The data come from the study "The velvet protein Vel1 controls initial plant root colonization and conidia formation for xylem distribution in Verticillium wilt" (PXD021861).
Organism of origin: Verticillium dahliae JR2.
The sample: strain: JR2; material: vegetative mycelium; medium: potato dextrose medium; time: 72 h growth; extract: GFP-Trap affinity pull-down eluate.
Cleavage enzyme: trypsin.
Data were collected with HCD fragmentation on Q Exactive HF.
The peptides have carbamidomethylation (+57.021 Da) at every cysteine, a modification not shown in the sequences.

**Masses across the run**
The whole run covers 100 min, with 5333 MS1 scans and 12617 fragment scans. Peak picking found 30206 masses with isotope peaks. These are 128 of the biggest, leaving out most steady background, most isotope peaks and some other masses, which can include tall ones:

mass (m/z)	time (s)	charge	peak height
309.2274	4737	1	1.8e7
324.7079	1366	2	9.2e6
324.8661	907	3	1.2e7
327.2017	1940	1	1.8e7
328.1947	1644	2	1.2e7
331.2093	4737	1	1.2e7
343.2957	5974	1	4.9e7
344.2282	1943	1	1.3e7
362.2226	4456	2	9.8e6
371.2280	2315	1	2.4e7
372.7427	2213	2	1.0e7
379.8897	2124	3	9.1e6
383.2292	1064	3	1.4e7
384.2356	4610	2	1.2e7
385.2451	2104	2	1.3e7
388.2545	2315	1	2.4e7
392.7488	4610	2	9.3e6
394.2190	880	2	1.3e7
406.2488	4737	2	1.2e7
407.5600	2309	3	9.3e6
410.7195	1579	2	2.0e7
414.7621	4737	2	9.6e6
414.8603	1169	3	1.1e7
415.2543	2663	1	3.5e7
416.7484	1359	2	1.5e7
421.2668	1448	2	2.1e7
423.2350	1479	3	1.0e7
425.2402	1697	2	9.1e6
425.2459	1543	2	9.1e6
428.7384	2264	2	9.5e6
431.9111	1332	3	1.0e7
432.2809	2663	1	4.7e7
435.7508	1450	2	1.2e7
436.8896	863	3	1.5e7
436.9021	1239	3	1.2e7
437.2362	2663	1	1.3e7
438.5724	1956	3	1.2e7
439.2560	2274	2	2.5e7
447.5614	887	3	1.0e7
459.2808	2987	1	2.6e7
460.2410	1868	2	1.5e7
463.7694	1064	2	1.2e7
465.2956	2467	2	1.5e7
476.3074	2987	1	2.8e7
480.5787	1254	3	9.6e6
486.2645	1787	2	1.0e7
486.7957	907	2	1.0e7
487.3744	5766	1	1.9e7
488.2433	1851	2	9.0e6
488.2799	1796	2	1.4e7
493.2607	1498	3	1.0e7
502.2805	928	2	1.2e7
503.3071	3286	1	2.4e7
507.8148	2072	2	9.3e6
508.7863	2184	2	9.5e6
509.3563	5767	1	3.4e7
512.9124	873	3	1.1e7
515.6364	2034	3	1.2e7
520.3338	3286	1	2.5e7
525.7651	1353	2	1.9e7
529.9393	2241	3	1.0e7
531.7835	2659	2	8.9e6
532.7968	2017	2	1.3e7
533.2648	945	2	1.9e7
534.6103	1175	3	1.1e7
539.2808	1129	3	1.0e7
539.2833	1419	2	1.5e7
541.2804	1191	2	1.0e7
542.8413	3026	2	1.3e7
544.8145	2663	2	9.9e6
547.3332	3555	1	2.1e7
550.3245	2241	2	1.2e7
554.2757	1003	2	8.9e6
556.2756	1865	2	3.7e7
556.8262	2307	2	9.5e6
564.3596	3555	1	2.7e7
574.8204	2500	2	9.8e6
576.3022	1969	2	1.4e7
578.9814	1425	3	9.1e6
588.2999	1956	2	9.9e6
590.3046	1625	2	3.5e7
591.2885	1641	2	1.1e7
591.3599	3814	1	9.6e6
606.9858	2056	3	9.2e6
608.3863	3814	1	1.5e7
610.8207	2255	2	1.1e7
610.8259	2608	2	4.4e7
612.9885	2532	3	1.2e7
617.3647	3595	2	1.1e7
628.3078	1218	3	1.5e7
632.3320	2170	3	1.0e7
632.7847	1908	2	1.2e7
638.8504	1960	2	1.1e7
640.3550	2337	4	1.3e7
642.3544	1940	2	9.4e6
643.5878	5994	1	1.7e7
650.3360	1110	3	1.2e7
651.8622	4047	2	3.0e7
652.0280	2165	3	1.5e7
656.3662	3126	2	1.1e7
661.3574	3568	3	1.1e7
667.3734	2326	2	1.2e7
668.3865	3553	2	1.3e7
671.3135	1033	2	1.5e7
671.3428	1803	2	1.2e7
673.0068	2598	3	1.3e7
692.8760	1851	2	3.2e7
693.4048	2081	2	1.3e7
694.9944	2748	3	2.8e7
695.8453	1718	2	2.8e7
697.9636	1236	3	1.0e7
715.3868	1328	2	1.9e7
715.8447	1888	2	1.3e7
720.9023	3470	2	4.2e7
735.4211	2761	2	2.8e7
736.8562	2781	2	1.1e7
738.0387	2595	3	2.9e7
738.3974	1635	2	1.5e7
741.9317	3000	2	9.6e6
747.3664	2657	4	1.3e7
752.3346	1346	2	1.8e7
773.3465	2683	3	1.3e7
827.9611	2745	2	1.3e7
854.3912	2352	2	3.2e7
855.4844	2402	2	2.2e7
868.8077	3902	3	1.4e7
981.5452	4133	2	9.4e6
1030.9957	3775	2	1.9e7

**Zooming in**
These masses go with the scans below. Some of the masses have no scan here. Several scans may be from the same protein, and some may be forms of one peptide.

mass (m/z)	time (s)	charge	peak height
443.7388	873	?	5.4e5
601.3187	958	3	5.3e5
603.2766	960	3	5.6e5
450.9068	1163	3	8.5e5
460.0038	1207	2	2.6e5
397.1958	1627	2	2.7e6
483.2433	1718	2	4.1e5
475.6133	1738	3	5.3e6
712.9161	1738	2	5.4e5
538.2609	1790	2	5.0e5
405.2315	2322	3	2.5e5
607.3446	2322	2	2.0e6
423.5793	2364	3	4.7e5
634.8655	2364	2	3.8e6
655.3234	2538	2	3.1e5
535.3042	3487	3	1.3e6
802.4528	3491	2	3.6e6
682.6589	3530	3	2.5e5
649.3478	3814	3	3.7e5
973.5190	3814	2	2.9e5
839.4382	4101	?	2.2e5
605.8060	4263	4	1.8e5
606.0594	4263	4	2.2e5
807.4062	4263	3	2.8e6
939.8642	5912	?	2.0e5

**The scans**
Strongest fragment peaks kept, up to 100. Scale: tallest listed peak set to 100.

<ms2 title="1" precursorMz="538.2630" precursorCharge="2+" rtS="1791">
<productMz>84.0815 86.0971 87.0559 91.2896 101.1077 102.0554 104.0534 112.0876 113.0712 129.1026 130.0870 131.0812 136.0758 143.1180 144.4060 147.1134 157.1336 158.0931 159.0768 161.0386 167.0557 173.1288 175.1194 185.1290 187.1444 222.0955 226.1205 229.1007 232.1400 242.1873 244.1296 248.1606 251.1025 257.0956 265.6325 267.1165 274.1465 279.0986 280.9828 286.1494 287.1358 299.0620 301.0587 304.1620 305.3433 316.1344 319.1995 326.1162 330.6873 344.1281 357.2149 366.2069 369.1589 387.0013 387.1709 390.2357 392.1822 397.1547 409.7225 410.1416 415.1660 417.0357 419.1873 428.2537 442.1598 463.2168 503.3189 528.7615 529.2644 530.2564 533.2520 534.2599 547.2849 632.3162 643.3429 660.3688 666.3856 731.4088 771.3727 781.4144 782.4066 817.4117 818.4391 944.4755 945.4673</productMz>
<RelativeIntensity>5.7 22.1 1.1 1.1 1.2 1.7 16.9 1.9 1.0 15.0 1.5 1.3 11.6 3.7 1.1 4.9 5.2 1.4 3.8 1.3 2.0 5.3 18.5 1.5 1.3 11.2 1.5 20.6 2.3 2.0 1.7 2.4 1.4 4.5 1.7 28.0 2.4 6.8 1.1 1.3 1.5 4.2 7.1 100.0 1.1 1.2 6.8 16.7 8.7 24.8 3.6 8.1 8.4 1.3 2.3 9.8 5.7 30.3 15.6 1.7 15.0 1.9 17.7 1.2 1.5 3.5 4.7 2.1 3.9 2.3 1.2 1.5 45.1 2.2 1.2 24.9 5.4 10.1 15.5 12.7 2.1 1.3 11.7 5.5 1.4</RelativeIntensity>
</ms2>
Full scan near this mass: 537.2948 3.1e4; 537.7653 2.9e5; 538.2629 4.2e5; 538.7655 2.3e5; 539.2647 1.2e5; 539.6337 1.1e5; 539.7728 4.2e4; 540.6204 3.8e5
Fragment assignments:
84.0815,imm K-17
86.0971,imm L/I
101.1077,imm K
104.0534,imm M
129.1026,y1-18
130.0870,y1-17
136.0758,imm Y
147.1134,y1
226.1205,internal-AAT-18
244.1296,internal-AAT
248.1606,y2
267.1165,a2
319.1995,y3
357.2149,internal-LAAT
390.2357,y4
392.1822,internal-DYL
410.1416,b3
442.1598,internal-YDY
503.3189,y5
529.2644,parent-18^2
666.3856,y6
781.4144,y7
944.4755,y8
Ranking:
#1 MYDYLAATK, almost certain

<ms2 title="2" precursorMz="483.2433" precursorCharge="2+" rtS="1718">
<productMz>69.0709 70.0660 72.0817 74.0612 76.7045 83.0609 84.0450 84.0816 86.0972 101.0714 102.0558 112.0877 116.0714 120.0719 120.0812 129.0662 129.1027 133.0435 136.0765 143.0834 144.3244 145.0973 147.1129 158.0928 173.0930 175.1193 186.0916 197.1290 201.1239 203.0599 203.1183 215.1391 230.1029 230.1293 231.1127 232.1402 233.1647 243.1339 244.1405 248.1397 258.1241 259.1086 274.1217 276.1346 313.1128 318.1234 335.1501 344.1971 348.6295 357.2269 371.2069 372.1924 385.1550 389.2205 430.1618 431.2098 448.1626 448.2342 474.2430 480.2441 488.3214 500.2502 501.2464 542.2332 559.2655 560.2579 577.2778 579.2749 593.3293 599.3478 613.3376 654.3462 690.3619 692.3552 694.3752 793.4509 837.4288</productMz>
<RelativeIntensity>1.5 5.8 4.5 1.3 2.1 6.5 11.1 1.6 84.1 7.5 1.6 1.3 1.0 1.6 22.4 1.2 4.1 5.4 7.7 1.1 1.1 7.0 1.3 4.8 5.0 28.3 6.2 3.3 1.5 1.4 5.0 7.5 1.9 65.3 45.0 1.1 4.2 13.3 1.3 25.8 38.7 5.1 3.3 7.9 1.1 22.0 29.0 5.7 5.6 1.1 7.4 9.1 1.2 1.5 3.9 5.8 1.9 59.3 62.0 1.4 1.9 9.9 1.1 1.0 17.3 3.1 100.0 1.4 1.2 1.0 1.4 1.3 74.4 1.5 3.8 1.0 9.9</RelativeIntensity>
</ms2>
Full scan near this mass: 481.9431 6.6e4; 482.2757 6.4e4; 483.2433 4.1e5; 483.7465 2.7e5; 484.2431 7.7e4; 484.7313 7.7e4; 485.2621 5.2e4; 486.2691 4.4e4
Fragment assignments:
84.0450,imm E-18
86.0972,imm L/I
101.0714,a1
102.0558,imm E
112.0877,imm R-17
120.0812,imm F
133.0435,imm C(cam)
158.0928,y1-17
175.1193,y1
215.1391,internal-IE-28
243.1339,internal-IE
248.1397,a2
258.1241,b2-18
259.1086,b2-17
274.1217,internal-IC
276.1346,b2
318.1234,y2-17
335.1501,y2
371.2069,b3-18
372.1924,b3-17
389.2205,b3
431.2098,y3-17
448.2342,y3
474.2430,parent-18^2
500.2502,b4-18
559.2655,y4-18
577.2778,y4
613.3376,b5-18
690.3619,y5
837.4288,y6
Ranking:
#1 QFIEICR, highly likely

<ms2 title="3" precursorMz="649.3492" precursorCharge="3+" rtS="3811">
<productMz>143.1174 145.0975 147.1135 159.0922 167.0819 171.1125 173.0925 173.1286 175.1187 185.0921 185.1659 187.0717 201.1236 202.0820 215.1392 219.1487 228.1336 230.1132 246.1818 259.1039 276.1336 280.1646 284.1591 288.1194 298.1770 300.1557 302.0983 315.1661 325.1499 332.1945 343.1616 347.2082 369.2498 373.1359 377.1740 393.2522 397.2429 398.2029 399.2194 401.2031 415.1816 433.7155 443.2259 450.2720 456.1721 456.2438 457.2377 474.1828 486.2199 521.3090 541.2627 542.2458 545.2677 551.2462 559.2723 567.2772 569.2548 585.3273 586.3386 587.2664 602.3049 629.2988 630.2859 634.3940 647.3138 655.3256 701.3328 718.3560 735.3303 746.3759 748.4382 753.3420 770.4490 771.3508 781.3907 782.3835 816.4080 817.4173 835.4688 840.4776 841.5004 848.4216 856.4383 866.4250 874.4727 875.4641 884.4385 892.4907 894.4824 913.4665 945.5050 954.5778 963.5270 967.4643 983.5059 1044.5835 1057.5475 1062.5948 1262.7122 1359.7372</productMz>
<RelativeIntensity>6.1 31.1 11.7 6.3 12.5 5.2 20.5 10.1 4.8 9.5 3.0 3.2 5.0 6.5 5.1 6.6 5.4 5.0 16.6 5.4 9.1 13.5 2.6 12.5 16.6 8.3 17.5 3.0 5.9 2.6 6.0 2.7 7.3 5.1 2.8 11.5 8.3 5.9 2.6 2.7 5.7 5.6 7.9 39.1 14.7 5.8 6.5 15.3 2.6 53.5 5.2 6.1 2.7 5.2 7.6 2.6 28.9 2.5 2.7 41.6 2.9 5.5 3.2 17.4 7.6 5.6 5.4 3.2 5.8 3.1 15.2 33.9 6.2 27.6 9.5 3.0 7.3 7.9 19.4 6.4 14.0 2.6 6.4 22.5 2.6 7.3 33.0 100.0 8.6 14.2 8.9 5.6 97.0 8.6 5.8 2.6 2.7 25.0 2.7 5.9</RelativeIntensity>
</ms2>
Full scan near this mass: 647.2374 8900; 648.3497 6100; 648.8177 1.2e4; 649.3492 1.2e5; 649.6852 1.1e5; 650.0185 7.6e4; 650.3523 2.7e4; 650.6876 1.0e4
Fragment assignments:
143.1174,internal-VA-28
145.0975,a2
147.1135,y1
167.0819,internal-PS-18
171.1125,internal-VA
173.0925,b2
173.1286,internal-SL-28
185.0921,internal-PS
187.0717,internal-AD
201.1236,internal-SL
202.0820,internal-SN
228.1336,internal-NI
246.1818,y2
259.1039,internal-GSN
276.1336,internal-AGF
280.1646,internal-LPS-18
288.1194,b3
298.1770,internal-LPS
300.1557,internal-GEL
302.0983,internal-DGE
315.1661,internal-SNI
373.1359,internal-ADGE
393.2522,y3
397.2429,internal-PSLV
415.1816,internal-DGEL
450.2720,y4
456.1721,b5-18
474.1828,b5
521.3090,y5
559.2723,a6
569.2548,b6-18
587.2664,b6
634.3940,y6
748.4382,y7
753.3420,b8-18
771.3508,b8
835.4688,y8
856.4383,a9
866.4250,b9-18
874.4727,y9-18
875.4641,y9-17
884.4385,b9
892.4907,y9
963.5270,y10
983.5059,b10
1044.5835,y11-18
1062.5948,y11
1262.7122,y13
Ranking:
#1 TADGELPSLVAGSNIAGFVK, almost certain

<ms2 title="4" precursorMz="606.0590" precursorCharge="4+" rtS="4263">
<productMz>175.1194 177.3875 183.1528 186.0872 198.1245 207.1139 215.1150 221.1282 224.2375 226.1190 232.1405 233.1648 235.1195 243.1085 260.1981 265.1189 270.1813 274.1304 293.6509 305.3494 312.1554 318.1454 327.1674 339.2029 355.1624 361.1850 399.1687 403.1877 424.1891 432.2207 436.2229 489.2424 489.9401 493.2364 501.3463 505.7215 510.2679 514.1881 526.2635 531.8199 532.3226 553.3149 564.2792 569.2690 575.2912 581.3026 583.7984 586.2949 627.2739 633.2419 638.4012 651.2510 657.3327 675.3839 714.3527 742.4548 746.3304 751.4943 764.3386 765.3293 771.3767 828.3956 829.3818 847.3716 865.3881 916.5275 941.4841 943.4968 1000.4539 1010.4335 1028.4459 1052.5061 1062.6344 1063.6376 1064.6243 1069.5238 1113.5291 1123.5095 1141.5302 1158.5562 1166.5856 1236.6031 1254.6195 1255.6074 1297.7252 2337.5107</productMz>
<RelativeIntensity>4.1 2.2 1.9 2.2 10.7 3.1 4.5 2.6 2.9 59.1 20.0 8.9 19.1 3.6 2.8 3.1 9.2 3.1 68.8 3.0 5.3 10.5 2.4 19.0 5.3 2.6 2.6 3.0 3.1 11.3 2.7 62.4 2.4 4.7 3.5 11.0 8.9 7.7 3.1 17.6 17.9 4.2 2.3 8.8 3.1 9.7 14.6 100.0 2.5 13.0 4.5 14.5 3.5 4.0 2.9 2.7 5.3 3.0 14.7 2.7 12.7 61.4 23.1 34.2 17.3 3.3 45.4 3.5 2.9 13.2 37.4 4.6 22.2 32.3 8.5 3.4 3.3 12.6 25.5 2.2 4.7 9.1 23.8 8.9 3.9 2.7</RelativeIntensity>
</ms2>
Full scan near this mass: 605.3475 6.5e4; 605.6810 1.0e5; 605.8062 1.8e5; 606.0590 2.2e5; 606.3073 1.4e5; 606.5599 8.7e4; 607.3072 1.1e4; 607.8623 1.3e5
Fragment assignments:
175.1194,y1
186.0872,internal-GGA
198.1245,internal-PQ-28
215.1150,y2-17
226.1190,internal-PQ
232.1405,y2
235.1195,b2
243.1085,internal-GGGA
265.1189,internal-TY
293.6509,y6^2
339.2029,internal-LPQ
355.1624,internal-PGAE
361.1850,y3
399.1687,internal-PWD
403.1877,b3-18
424.1891,b7-18^2
432.2207,y4
489.2424,y5
505.7215,b8-18^2
510.2679,internal-PQLGGG
526.2635,y12-18^2
569.2690,y6-17
575.2912,y13-17^2
583.7984,y13^2
586.2949,y6
627.2739,internal-PWDDI
633.2419,b5-18
651.2510,b5
657.3327,y7
714.3527,y8
746.3304,b6-18
764.3386,b6
771.3767,y9
828.3956,y10
847.3716,b7-18
865.3881,b7
941.4841,y11
1000.4539,a8
1010.4335,b8-18
1028.4459,b8
1052.5061,y12-17
1123.5095,b9-18
1141.5302,b9
1166.5856,y13
1236.6031,b10-18
1254.6195,b10
Ranking:
#1 HPWDDITYILPQLGGGAPGAEGR with an M+1 precursor, almost certain

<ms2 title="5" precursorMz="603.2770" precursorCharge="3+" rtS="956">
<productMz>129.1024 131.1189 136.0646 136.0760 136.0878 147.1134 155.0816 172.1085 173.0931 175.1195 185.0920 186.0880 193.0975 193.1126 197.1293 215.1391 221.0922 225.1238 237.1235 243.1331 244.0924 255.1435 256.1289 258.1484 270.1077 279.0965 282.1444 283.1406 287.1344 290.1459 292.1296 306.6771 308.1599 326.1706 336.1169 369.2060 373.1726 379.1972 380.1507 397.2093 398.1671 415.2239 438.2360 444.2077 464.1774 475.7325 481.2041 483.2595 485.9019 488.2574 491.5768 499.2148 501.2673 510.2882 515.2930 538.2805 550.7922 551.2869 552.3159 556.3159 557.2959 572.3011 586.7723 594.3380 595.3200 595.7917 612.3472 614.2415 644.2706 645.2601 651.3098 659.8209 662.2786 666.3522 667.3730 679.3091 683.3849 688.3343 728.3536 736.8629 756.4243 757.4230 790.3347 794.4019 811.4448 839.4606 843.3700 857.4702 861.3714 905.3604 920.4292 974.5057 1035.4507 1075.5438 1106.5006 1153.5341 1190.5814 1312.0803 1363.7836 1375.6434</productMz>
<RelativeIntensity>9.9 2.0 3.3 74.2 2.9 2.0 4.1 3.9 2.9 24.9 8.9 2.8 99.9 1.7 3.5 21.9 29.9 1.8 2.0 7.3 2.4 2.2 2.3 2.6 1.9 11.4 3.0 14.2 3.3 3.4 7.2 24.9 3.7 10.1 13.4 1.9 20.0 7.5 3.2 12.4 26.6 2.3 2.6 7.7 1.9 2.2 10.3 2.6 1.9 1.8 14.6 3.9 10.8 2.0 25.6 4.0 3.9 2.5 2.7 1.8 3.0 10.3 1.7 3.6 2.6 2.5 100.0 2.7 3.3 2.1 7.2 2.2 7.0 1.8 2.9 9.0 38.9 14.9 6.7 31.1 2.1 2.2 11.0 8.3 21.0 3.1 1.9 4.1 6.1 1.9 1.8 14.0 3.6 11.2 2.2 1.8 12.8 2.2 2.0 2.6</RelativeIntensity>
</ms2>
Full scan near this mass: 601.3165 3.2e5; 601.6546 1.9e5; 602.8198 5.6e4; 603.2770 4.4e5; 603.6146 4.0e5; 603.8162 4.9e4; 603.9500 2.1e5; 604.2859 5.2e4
Fragment assignments:
136.0760,imm Y
155.0816,internal-PG
175.1195,y1
186.0880,internal-GQ
193.0975,a2
221.0922,b2
244.0924,internal-QD
258.1484,y4^2
270.1077,internal-DPG
279.0965,internal-YD
283.1406,internal-PGQ
290.1459,y2
292.1296,internal-YQ
306.6771,y5^2
336.1169,b3
398.1671,internal-DPGQ
438.2360,internal-PPKD
491.5768,y13^3
499.2148,internal-PGQDT
515.2930,y4
538.2805,y9^2
594.3380,y5-18
595.3200,y5-17
595.7917,y10^2
612.3472,y5
651.3098,y11-17^2
659.8209,y11^2
662.2786,internal-PGQDTY
666.3522,y6-17
683.3849,y6
688.3343,y12^2
728.3536,y13-17^2
736.8629,y13^2
811.4448,y7
974.5057,y8
1075.5438,y9
1190.5814,y10
Ranking:
#1 GYDPGQDTYQAPPKDR, highly likely

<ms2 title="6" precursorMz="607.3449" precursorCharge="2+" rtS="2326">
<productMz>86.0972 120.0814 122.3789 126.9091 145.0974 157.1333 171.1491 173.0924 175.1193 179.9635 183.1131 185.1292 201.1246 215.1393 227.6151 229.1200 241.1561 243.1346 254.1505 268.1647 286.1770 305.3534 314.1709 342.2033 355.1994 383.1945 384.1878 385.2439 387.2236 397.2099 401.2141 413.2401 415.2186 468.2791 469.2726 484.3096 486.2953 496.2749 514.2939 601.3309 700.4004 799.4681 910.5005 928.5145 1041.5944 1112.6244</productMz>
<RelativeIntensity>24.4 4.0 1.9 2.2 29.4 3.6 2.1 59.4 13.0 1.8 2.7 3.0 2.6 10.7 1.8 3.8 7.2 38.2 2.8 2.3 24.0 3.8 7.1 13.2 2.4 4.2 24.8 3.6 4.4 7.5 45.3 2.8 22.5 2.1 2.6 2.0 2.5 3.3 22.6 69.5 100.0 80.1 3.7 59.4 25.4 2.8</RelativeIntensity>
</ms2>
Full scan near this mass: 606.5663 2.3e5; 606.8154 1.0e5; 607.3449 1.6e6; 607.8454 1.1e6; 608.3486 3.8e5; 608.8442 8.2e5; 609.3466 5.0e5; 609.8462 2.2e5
Fragment assignments:
86.0972,imm L/I
145.0974,a2
157.1333,internal-AL-28
173.0924,b2
175.1193,y1
183.1131,internal-SI-18
185.1292,internal-AL
201.1246,internal-SI
215.1393,internal-LE-28
229.1200,internal-EV
243.1346,internal-LE
268.1647,b3-18
286.1770,b3
314.1709,internal-ALE
342.2033,internal-LEV
384.1878,y3-17
387.2236,a4
397.2099,b4-18
401.2141,y3
413.2401,internal-ALEV
415.2186,b4
486.2953,a5
496.2749,b5-18
514.2939,b5
601.3309,y5
799.4681,y7
910.5005,y8-18
928.5145,y8
1041.5944,y9
1112.6244,y10
Ranking:
#1 TALEVVSIPER, almost certain

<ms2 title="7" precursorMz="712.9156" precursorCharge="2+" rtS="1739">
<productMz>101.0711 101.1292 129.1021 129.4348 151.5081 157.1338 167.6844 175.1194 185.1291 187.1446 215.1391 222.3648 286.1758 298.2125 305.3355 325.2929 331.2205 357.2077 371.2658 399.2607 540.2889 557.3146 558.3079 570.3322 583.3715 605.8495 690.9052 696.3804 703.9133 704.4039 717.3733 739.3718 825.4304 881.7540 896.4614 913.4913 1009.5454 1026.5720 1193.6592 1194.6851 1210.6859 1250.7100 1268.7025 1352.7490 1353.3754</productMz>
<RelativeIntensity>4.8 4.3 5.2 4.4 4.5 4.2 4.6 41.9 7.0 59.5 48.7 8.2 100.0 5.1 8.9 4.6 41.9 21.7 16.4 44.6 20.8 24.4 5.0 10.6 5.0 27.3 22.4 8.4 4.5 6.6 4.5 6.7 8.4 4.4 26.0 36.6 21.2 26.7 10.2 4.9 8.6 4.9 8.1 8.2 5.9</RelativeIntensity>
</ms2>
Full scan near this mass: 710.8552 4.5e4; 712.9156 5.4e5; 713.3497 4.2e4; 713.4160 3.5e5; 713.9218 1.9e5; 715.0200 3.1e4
Fragment assignments:
157.1338,internal-IA-28
175.1194,y1
185.1291,internal-IA
187.1446,a2
215.1391,b2
286.1758,b3
298.2125,internal-IAI
331.2205,y2
357.2077,y6^2
371.2658,a4
399.2607,b4
540.2889,y4-17
557.3146,y4
570.3322,y10^2
605.8495,y11^2
696.3804,y6-17
703.9133,parent-18^2
704.4039,parent-17^2
825.4304,y7-17
896.4614,y8-17
913.4913,y8
1009.5454,y9-17
1026.5720,y9
1193.6592,y11-17
1210.6859,y11
1250.7100,b12
Ranking:
#1 TIAIIAEGVPERR, almost certain

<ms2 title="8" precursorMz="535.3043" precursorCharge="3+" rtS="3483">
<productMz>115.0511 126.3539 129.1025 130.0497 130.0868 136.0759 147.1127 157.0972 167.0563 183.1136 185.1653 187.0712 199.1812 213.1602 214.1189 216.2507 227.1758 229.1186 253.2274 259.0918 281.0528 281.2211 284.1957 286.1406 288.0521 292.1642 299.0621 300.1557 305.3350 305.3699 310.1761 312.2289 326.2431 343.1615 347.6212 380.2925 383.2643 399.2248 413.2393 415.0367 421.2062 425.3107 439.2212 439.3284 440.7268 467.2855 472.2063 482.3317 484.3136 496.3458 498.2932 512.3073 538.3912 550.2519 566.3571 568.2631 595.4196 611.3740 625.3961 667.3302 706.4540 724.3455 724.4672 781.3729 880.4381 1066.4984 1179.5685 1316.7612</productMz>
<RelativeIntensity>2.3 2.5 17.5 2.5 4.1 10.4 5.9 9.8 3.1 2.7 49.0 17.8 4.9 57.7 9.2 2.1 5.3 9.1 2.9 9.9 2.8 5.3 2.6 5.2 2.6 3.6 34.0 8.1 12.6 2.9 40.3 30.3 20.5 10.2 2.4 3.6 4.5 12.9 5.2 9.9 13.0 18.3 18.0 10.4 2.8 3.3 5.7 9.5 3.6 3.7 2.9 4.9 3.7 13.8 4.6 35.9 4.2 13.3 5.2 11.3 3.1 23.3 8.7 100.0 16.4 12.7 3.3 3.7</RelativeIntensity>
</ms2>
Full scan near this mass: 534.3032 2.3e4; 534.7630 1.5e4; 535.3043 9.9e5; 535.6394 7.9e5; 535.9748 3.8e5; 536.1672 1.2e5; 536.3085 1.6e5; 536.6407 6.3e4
Fragment assignments:
115.0511,internal-GG
129.1025,y1-18
130.0868,y1-17
136.0759,imm Y
147.1127,y1
157.0972,internal-VG
185.1653,a2
187.0712,internal-GE
199.1812,internal-LL-28
213.1602,b2
214.1189,internal-VGG
227.1758,internal-LL
229.1186,internal-EV
259.0918,internal-EE
284.1957,internal-LLG
286.1406,internal-GEV
292.1642,y2-18
300.1557,internal-LGE
310.1761,y2
312.2289,b3
326.2431,internal-LVL
343.1615,internal-GEVG
383.2643,internal-VLLG
399.2248,internal-LGEV
413.2393,internal-LLGE
421.2062,y3-18
425.3107,b4
439.2212,y3
439.3284,internal-LVLL
440.7268,y8^2
538.3912,b5
550.2519,y4-18
568.2631,y4
595.4196,b6
667.3302,y5
706.4540,b7-18
724.3455,y6
724.4672,b7
781.3729,y7
880.4381,y8
1066.4984,y10
1179.5685,y11
Ranking:
#1 VLVLLGEVGGVEEYK, almost certain

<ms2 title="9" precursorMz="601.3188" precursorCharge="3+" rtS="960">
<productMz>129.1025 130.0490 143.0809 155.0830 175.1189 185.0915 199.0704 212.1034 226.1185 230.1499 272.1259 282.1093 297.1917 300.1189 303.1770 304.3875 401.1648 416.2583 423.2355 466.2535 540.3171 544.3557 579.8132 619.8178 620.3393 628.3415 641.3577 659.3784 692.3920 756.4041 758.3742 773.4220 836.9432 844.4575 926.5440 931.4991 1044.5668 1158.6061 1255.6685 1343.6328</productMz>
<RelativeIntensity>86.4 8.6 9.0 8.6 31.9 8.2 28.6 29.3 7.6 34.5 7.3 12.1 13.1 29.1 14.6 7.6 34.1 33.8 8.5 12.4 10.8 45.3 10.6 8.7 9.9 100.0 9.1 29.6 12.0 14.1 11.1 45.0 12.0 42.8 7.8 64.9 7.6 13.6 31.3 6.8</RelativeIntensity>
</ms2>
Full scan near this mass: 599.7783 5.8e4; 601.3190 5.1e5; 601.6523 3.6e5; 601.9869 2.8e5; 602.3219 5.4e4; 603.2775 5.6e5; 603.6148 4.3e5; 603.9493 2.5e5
Fragment assignments:
130.0490,b1
175.1189,y1
199.0704,b2-18
212.1034,internal-PGG
230.1499,internal-TK
300.1189,b3-18
303.1770,y2
401.1648,b4-18
416.2583,y3
466.2535,y8^2
544.3557,y4
579.8132,y11^2
619.8178,y12-17^2
628.3415,y12^2
659.3784,y5
692.3920,y13^2
756.4041,y6-17
758.3742,b8
773.4220,y6
836.9432,y16^2
844.4575,y7
931.4991,y8
1044.5668,y9
1158.6061,y11
1255.6685,y12
Ranking:
#1 [+42.0106]-SSTTKPGGLSANDKIQR, almost certain

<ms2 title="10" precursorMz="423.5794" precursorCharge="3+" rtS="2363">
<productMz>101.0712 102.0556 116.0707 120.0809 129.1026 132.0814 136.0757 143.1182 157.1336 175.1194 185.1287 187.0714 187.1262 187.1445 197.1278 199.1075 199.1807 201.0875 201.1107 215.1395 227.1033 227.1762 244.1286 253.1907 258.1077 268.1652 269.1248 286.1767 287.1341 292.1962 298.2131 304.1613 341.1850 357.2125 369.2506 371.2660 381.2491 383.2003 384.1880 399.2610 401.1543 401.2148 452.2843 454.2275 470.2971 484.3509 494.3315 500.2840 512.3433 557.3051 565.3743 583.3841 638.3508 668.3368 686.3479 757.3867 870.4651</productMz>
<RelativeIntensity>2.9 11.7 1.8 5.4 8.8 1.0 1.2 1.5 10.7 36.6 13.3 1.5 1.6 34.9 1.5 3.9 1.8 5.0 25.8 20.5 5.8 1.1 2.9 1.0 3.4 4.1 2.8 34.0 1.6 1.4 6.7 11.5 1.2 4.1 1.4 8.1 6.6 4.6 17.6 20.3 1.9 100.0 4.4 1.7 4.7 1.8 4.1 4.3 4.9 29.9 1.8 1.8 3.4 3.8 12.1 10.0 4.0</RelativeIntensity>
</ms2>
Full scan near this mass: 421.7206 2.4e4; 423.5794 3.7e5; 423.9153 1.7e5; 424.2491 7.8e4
Against scan 7, this peptide measures about 156.10 Da lighter. Recurring here: that scan's b2, b3, b4 and y1. Shifted by that mass: scan 7's y4 to 401.2148 (y3 here), y8 to 757.3867 (y7 here), y9 to 870.4651 (y8 here).
Fragment assignments:
102.0556,imm E
157.1336,internal-IA-28
175.1194,y1
185.1287,internal-IA
187.0714,internal-EG
187.1445,a2
197.1278,b2-18
199.1075,internal-PE-28
199.1807,internal-II-28
201.0875,internal-AE
201.1107,y3^2
215.1395,b2
227.1033,internal-PE
227.1762,internal-II
258.1077,internal-AEG
268.1652,b3-18
286.1767,b3
287.1341,y2-17
298.2131,internal-IAI
304.1613,y2
369.2506,internal-AIIA
371.2660,a4
381.2491,b4-18
383.2003,y3-18
384.1880,y3-17
399.2610,b4
401.2148,y3
484.3509,a5
494.3315,b5-18
500.2840,y4
512.3433,b5
557.3051,y5
565.3743,b6-18
583.3841,b6
668.3368,y6-18
686.3479,y6
757.3867,y7
870.4651,y8
Ranking:
#1 TIAIIAEGVPER, almost certain

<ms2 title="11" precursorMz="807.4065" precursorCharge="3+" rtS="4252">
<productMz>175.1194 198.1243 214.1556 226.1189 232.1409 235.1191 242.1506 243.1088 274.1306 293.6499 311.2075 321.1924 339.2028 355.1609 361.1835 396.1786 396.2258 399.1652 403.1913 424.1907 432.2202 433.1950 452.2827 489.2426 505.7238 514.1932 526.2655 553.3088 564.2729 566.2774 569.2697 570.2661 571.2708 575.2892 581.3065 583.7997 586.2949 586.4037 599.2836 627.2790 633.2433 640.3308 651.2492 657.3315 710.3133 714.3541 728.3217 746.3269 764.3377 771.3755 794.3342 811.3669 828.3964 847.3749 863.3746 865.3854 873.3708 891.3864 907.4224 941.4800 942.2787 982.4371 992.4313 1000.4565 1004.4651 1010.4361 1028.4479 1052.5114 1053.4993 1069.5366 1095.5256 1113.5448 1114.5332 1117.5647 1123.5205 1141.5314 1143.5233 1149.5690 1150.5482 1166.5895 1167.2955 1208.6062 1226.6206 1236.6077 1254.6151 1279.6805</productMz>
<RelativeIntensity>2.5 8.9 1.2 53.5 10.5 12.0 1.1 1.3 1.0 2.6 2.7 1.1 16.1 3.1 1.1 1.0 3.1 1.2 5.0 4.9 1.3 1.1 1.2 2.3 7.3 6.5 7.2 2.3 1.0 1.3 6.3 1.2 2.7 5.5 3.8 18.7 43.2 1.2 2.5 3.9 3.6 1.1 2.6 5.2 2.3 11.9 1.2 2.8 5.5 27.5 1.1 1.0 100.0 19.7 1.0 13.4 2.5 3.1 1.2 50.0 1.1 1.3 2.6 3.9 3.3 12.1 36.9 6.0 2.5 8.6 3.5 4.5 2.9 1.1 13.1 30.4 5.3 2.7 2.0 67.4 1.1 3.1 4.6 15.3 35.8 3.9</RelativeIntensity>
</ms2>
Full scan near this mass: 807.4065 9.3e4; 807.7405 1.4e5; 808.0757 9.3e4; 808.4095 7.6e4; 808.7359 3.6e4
Fragment assignments:
175.1194,y1
198.1243,internal-PQ-28
214.1556,internal-QL-28
226.1189,internal-PQ
232.1409,y2
235.1191,b2
242.1506,internal-QL
243.1088,internal-GGGA
293.6499,y6^2
339.2028,internal-LPQ
355.1609,internal-PGAE
361.1835,y3
396.2258,internal-PQLG
399.1652,internal-PWD
403.1913,b3-18
424.1907,b7-18^2
432.2202,y4
433.1950,b7^2
489.2426,y5
505.7238,b8-18^2
514.1932,internal-PWDD
526.2655,y12-18^2
569.2697,y6-17
571.2708,b9^2
575.2892,y13-17^2
583.7997,y13^2
586.2949,y6
627.2790,internal-PWDDI
633.2433,b5-18
651.2492,b5
657.3315,y7
714.3541,y8
728.3217,internal-PWDDIT
746.3269,b6-18
764.3377,b6
771.3755,y9
811.3669,y10-17
828.3964,y10
847.3749,b7-18
865.3854,b7
941.4800,y11
1000.4565,a8
1010.4361,b8-18
1028.4479,b8
1052.5114,y12-17
1069.5366,y12
1113.5448,a9
1114.5332,b22-18^2
1123.5205,b9-18
1141.5314,b9
1149.5690,y13-17
1166.5895,y13
1226.6206,a10
1236.6077,b10-18
1254.6151,b10
1279.6805,y14
Ranking:
#1 HPWDDITYILPQLGGGAPGAEGR, almost certain

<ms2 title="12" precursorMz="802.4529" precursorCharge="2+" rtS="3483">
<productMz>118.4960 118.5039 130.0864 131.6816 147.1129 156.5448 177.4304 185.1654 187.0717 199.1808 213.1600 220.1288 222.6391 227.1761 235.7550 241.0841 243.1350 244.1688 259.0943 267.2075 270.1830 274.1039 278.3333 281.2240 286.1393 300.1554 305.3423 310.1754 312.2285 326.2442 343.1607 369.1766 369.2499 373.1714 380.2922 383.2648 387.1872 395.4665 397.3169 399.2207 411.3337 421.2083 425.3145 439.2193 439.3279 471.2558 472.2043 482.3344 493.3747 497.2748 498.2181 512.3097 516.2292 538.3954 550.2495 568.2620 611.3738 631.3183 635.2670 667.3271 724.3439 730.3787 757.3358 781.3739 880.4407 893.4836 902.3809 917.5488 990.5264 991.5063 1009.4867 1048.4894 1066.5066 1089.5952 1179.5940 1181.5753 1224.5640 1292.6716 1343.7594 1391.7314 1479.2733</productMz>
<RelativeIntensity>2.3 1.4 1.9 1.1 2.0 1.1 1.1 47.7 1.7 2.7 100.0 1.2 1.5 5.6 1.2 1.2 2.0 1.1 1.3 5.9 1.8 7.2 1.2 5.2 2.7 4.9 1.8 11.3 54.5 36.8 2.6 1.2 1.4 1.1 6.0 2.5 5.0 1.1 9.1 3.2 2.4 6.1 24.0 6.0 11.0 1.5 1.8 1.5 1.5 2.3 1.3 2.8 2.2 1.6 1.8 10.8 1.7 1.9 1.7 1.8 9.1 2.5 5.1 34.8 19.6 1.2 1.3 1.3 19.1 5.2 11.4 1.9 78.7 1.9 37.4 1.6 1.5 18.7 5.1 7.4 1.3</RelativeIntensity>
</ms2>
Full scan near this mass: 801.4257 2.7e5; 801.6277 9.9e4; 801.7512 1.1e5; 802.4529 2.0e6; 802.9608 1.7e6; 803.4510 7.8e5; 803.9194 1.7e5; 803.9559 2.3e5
The same neutral mass as scan 8, at another charge and at about the same time. The peaks in common include that scan's y3, y4, y5, y6, y7, y8, y10 and y11.
Fragment assignments:
130.0864,y1-17
147.1129,y1
185.1654,a2
187.0717,internal-GE
199.1808,internal-LL-28
213.1600,b2
227.1761,internal-LL
241.0841,internal-EE-18
259.0943,internal-EE
286.1393,internal-GEV
300.1554,internal-LGE
310.1754,y2
312.2285,b3
326.2442,internal-LVL
343.1607,internal-GEVG
383.2648,internal-VLLG
397.3169,a4
421.2083,y3-18
425.3145,b4
439.2193,y3
439.3279,internal-LVLL
538.3954,b5
550.2495,y4-18
568.2620,y4
667.3271,y5
724.3439,y6
781.3739,y7
880.4407,y8
1009.4867,y9
1048.4894,y10-18
1066.5066,y10
1179.5940,y11
1292.6716,y12
1391.7314,y13
Ranking:
#1 VLVLLGEVGGVEEYK, almost certain

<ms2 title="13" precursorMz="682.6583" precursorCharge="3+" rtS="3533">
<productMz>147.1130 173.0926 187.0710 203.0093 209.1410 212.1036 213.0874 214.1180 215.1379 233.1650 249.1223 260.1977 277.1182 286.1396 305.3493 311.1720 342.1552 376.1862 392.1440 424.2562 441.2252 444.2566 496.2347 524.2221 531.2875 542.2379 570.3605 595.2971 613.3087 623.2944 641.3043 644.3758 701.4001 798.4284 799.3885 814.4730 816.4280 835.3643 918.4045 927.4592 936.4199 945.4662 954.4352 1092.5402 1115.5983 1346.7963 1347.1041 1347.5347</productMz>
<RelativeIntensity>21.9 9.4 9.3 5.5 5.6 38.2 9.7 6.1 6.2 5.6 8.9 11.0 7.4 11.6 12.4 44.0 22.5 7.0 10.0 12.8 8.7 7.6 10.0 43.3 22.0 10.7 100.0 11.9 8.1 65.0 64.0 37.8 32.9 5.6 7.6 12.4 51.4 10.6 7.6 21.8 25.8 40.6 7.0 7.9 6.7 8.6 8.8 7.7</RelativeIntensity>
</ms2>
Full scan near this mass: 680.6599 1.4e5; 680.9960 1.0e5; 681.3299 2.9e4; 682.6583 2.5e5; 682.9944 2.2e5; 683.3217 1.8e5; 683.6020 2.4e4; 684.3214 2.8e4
Fragment assignments:
147.1130,y1
173.0926,a2
212.1036,internal-PN
213.0874,internal-PD
214.1180,internal-NV
249.1223,internal-TF
260.1977,y2
277.1182,internal-FE
311.1720,internal-PNV
342.1552,internal-GFH
392.1440,internal-FED
424.2562,internal-PNVL
441.2252,internal-GFHV
524.2221,b5-18
542.2379,b5
570.3605,y5
613.3087,a6
623.2944,b6-18
641.3043,b6
701.4001,y6
816.4280,y7
835.3643,b8-18
927.4592,y8-18
936.4199,b9-18
945.4662,y8
954.4352,b9
1092.5402,y9
Ranking:
#1 EAGFHVPDTFEDMPNVLK, almost certain

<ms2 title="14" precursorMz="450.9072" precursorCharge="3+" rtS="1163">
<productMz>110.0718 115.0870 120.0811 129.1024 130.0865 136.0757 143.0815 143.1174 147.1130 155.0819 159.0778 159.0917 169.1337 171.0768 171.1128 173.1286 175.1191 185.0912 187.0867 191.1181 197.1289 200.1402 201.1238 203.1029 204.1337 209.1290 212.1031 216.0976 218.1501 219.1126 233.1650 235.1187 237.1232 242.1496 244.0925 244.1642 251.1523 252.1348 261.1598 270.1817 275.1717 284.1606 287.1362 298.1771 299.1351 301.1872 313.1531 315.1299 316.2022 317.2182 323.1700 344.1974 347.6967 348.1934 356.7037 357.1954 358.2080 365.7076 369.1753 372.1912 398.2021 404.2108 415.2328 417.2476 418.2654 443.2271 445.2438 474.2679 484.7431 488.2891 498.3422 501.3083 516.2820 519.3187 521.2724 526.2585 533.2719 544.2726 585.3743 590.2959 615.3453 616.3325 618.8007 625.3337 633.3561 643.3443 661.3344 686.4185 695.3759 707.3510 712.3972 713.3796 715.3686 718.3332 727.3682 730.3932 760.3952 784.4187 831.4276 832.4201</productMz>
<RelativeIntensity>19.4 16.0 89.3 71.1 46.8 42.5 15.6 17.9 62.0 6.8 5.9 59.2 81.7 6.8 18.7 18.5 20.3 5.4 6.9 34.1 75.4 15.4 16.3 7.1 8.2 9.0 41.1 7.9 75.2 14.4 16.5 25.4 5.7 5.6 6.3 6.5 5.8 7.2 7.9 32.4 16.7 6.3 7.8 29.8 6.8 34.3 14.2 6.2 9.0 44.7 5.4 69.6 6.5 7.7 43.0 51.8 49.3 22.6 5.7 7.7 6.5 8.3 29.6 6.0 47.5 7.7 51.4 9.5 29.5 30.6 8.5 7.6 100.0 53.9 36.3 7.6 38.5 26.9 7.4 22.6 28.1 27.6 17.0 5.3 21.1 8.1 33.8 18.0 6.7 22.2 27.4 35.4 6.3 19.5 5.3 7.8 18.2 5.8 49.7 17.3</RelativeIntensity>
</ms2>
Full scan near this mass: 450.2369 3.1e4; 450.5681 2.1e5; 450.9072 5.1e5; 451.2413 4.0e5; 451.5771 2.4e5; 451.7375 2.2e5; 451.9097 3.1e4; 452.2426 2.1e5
Fragment assignments:
129.1024,y1-18
130.0865,y1-17
136.0757,imm Y
147.1130,y1
159.0917,imm W
204.1337,y2
237.1232,b5^2
284.1606,y3-17
301.1872,y3
358.2080,y4
521.2724,y5
526.2585,b6-18
544.2726,b6
615.3453,a7
625.3337,b7-18
643.3443,b7
707.3510,y6
Ranking:
#1 TKGDAAVWYGPGK with an M+1 precursor, highly likely

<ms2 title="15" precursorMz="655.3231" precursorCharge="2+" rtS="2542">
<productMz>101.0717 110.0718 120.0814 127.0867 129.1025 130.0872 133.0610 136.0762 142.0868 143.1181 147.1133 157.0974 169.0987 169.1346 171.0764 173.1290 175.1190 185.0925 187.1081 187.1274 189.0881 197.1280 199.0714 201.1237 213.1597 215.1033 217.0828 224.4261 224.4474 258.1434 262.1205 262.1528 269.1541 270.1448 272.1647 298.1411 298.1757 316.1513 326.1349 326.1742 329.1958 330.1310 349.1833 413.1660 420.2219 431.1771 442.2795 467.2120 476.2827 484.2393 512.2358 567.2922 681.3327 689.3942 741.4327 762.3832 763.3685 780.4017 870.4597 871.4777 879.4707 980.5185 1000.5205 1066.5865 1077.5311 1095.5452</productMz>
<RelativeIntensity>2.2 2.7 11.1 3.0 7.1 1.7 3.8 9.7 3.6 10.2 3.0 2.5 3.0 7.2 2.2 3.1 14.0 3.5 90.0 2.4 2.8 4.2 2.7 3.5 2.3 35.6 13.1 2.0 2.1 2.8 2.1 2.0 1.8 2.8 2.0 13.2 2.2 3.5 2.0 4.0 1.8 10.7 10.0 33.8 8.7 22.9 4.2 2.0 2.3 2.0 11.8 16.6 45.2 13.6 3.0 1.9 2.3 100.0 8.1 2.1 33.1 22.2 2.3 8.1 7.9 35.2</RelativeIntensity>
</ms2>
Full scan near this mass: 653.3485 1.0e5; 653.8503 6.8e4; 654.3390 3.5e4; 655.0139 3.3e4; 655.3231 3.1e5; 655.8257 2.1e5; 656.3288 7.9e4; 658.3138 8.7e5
Fragment assignments:
120.0814,imm F
173.1290,internal-TV-28
175.1190,y1
187.1081,a2
189.0881,internal-DT-28
199.0714,internal-DT-18
201.1237,internal-TV
215.1033,b2
217.0828,internal-DT
262.1205,internal-NF
262.1528,y2
298.1411,internal-VDT-18
316.1513,internal-VDT
330.1310,b3
349.1833,y3
413.1660,b4-18
420.2219,y4
431.1771,b4
512.2358,b5-18
567.2922,y5
681.3327,y6
762.3832,y7-18
763.3685,y7-17
780.4017,y7
879.4707,y8
980.5185,y9
1077.5311,y10-18
1095.5452,y10
Ranking:
#1 DVDTVVNFASSR, almost certain

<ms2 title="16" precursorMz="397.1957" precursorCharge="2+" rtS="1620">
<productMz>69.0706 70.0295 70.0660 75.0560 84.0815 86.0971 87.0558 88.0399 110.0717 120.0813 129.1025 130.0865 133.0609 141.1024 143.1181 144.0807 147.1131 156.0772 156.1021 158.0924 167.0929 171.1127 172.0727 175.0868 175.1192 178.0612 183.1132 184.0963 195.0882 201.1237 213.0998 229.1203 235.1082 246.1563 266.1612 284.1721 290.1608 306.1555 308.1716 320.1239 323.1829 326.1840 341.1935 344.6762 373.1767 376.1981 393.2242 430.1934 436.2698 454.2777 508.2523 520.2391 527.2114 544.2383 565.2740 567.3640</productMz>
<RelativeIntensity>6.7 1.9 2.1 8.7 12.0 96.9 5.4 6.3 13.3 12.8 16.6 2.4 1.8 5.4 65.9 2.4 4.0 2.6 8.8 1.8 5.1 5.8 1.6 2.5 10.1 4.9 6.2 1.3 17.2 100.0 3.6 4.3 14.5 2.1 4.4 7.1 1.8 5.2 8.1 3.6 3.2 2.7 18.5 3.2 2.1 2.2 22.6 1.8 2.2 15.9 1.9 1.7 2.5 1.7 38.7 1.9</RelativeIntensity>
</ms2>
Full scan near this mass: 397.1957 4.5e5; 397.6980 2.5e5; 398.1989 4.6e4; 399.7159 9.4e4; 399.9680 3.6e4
Fragment assignments:
86.0971,imm L/I
88.0399,a1
120.0813,imm F
143.1181,internal-IG-28
158.0924,y1-17
171.1127,internal-IG
175.1192,y1
201.1237,a2
229.1203,b2
246.1563,y2
320.1239,internal-GDF
376.1981,y3-17
393.2242,y3
508.2523,y4
565.2740,y5
Ranking:
#1 DIGDFAR, almost certain

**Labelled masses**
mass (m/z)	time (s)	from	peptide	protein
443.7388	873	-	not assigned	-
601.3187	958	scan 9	[+42.0106]-SSTTKPGGLSANDKIQR	ATP citrate synthase (A0A2J8D2Y1)
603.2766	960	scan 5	GYDPGQDTYQAPPKDR	Aconitate hydratase, mitochondrial (A0AA44WB10)
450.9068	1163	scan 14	TKGDAAVWYGPGK with an M+1 precursor	Glutamate dehydrogenase (A0A2J8CWT2)
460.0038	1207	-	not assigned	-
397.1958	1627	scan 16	DIGDFAR	Aconitate hydratase, mitochondrial (A0AA44WB10)
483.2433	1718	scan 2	QFIEICR	60S ribosomal protein L38 (A0A2J8DC25)
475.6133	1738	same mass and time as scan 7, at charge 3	TIAIIAEGVPERR	ATP citrate synthase (A0A2J8D2Y1)
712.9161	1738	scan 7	TIAIIAEGVPERR	ATP citrate synthase (A0A2J8D2Y1)
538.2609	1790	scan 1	MYDYLAATK	Aconitate hydratase, mitochondrial (A0AA44WB10)
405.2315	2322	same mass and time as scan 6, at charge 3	TALEVVSIPER	Glutamate dehydrogenase (A0A2J8CWT2)
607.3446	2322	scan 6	TALEVVSIPER	Glutamate dehydrogenase (A0A2J8CWT2)
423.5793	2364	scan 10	TIAIIAEGVPER	ATP citrate synthase (A0A2J8D2Y1)
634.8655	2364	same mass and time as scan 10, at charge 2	TIAIIAEGVPER	ATP citrate synthase (A0A2J8D2Y1)
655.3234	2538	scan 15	DVDTVVNFASSR	ATP citrate synthase (A0A2J8D2Y1)
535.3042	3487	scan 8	VLVLLGEVGGVEEYK	ATP citrate synthase (A0A2J8D2Y1)
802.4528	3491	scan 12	VLVLLGEVGGVEEYK	ATP citrate synthase (A0A2J8D2Y1)
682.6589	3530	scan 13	EAGFHVPDTFEDMPNVLK	ATP citrate synthase (A0A2J8D2Y1)
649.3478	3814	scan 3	TADGELPSLVAGSNIAGFVK	Glutamate dehydrogenase (A0A2J8CWT2)
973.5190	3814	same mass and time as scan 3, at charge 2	TADGELPSLVAGSNIAGFVK	Glutamate dehydrogenase (A0A2J8CWT2)
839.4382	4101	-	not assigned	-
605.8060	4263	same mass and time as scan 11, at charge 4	HPWDDITYILPQLGGGAPGAEGR	ATP citrate synthase (A0A2J8D2Y1)
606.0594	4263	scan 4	HPWDDITYILPQLGGGAPGAEGR with an M+1 precursor	ATP citrate synthase (A0A2J8D2Y1)
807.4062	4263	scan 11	HPWDDITYILPQLGGGAPGAEGR	ATP citrate synthase (A0A2J8D2Y1)
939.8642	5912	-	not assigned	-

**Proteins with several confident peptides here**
- Scans 1, 5 and 16: 3 peptides of Aconitate hydratase, mitochondrial (BJF96_g9031, A0AA44WB10). These scans cover residues 304-312, 315-321 and 537-552 of its 781 residues.
- Scans 3, 6 and 14: 3 peptides of Glutamate dehydrogenase (BJF96_g5908, A0A2J8CWT2). These scans cover residues 35-45, 355-367 and 420-439 of its 452 residues.
- Scans 4, 7, 8, 9, 10, 11, 12, 13 and 15: 7 peptides of ATP citrate synthase (BJF96_g365, A0A2J8D2Y1). These scans cover residues 2-18, 107-118, 135-147, 254-268, 323-340 and 628-650 of its 655 residues.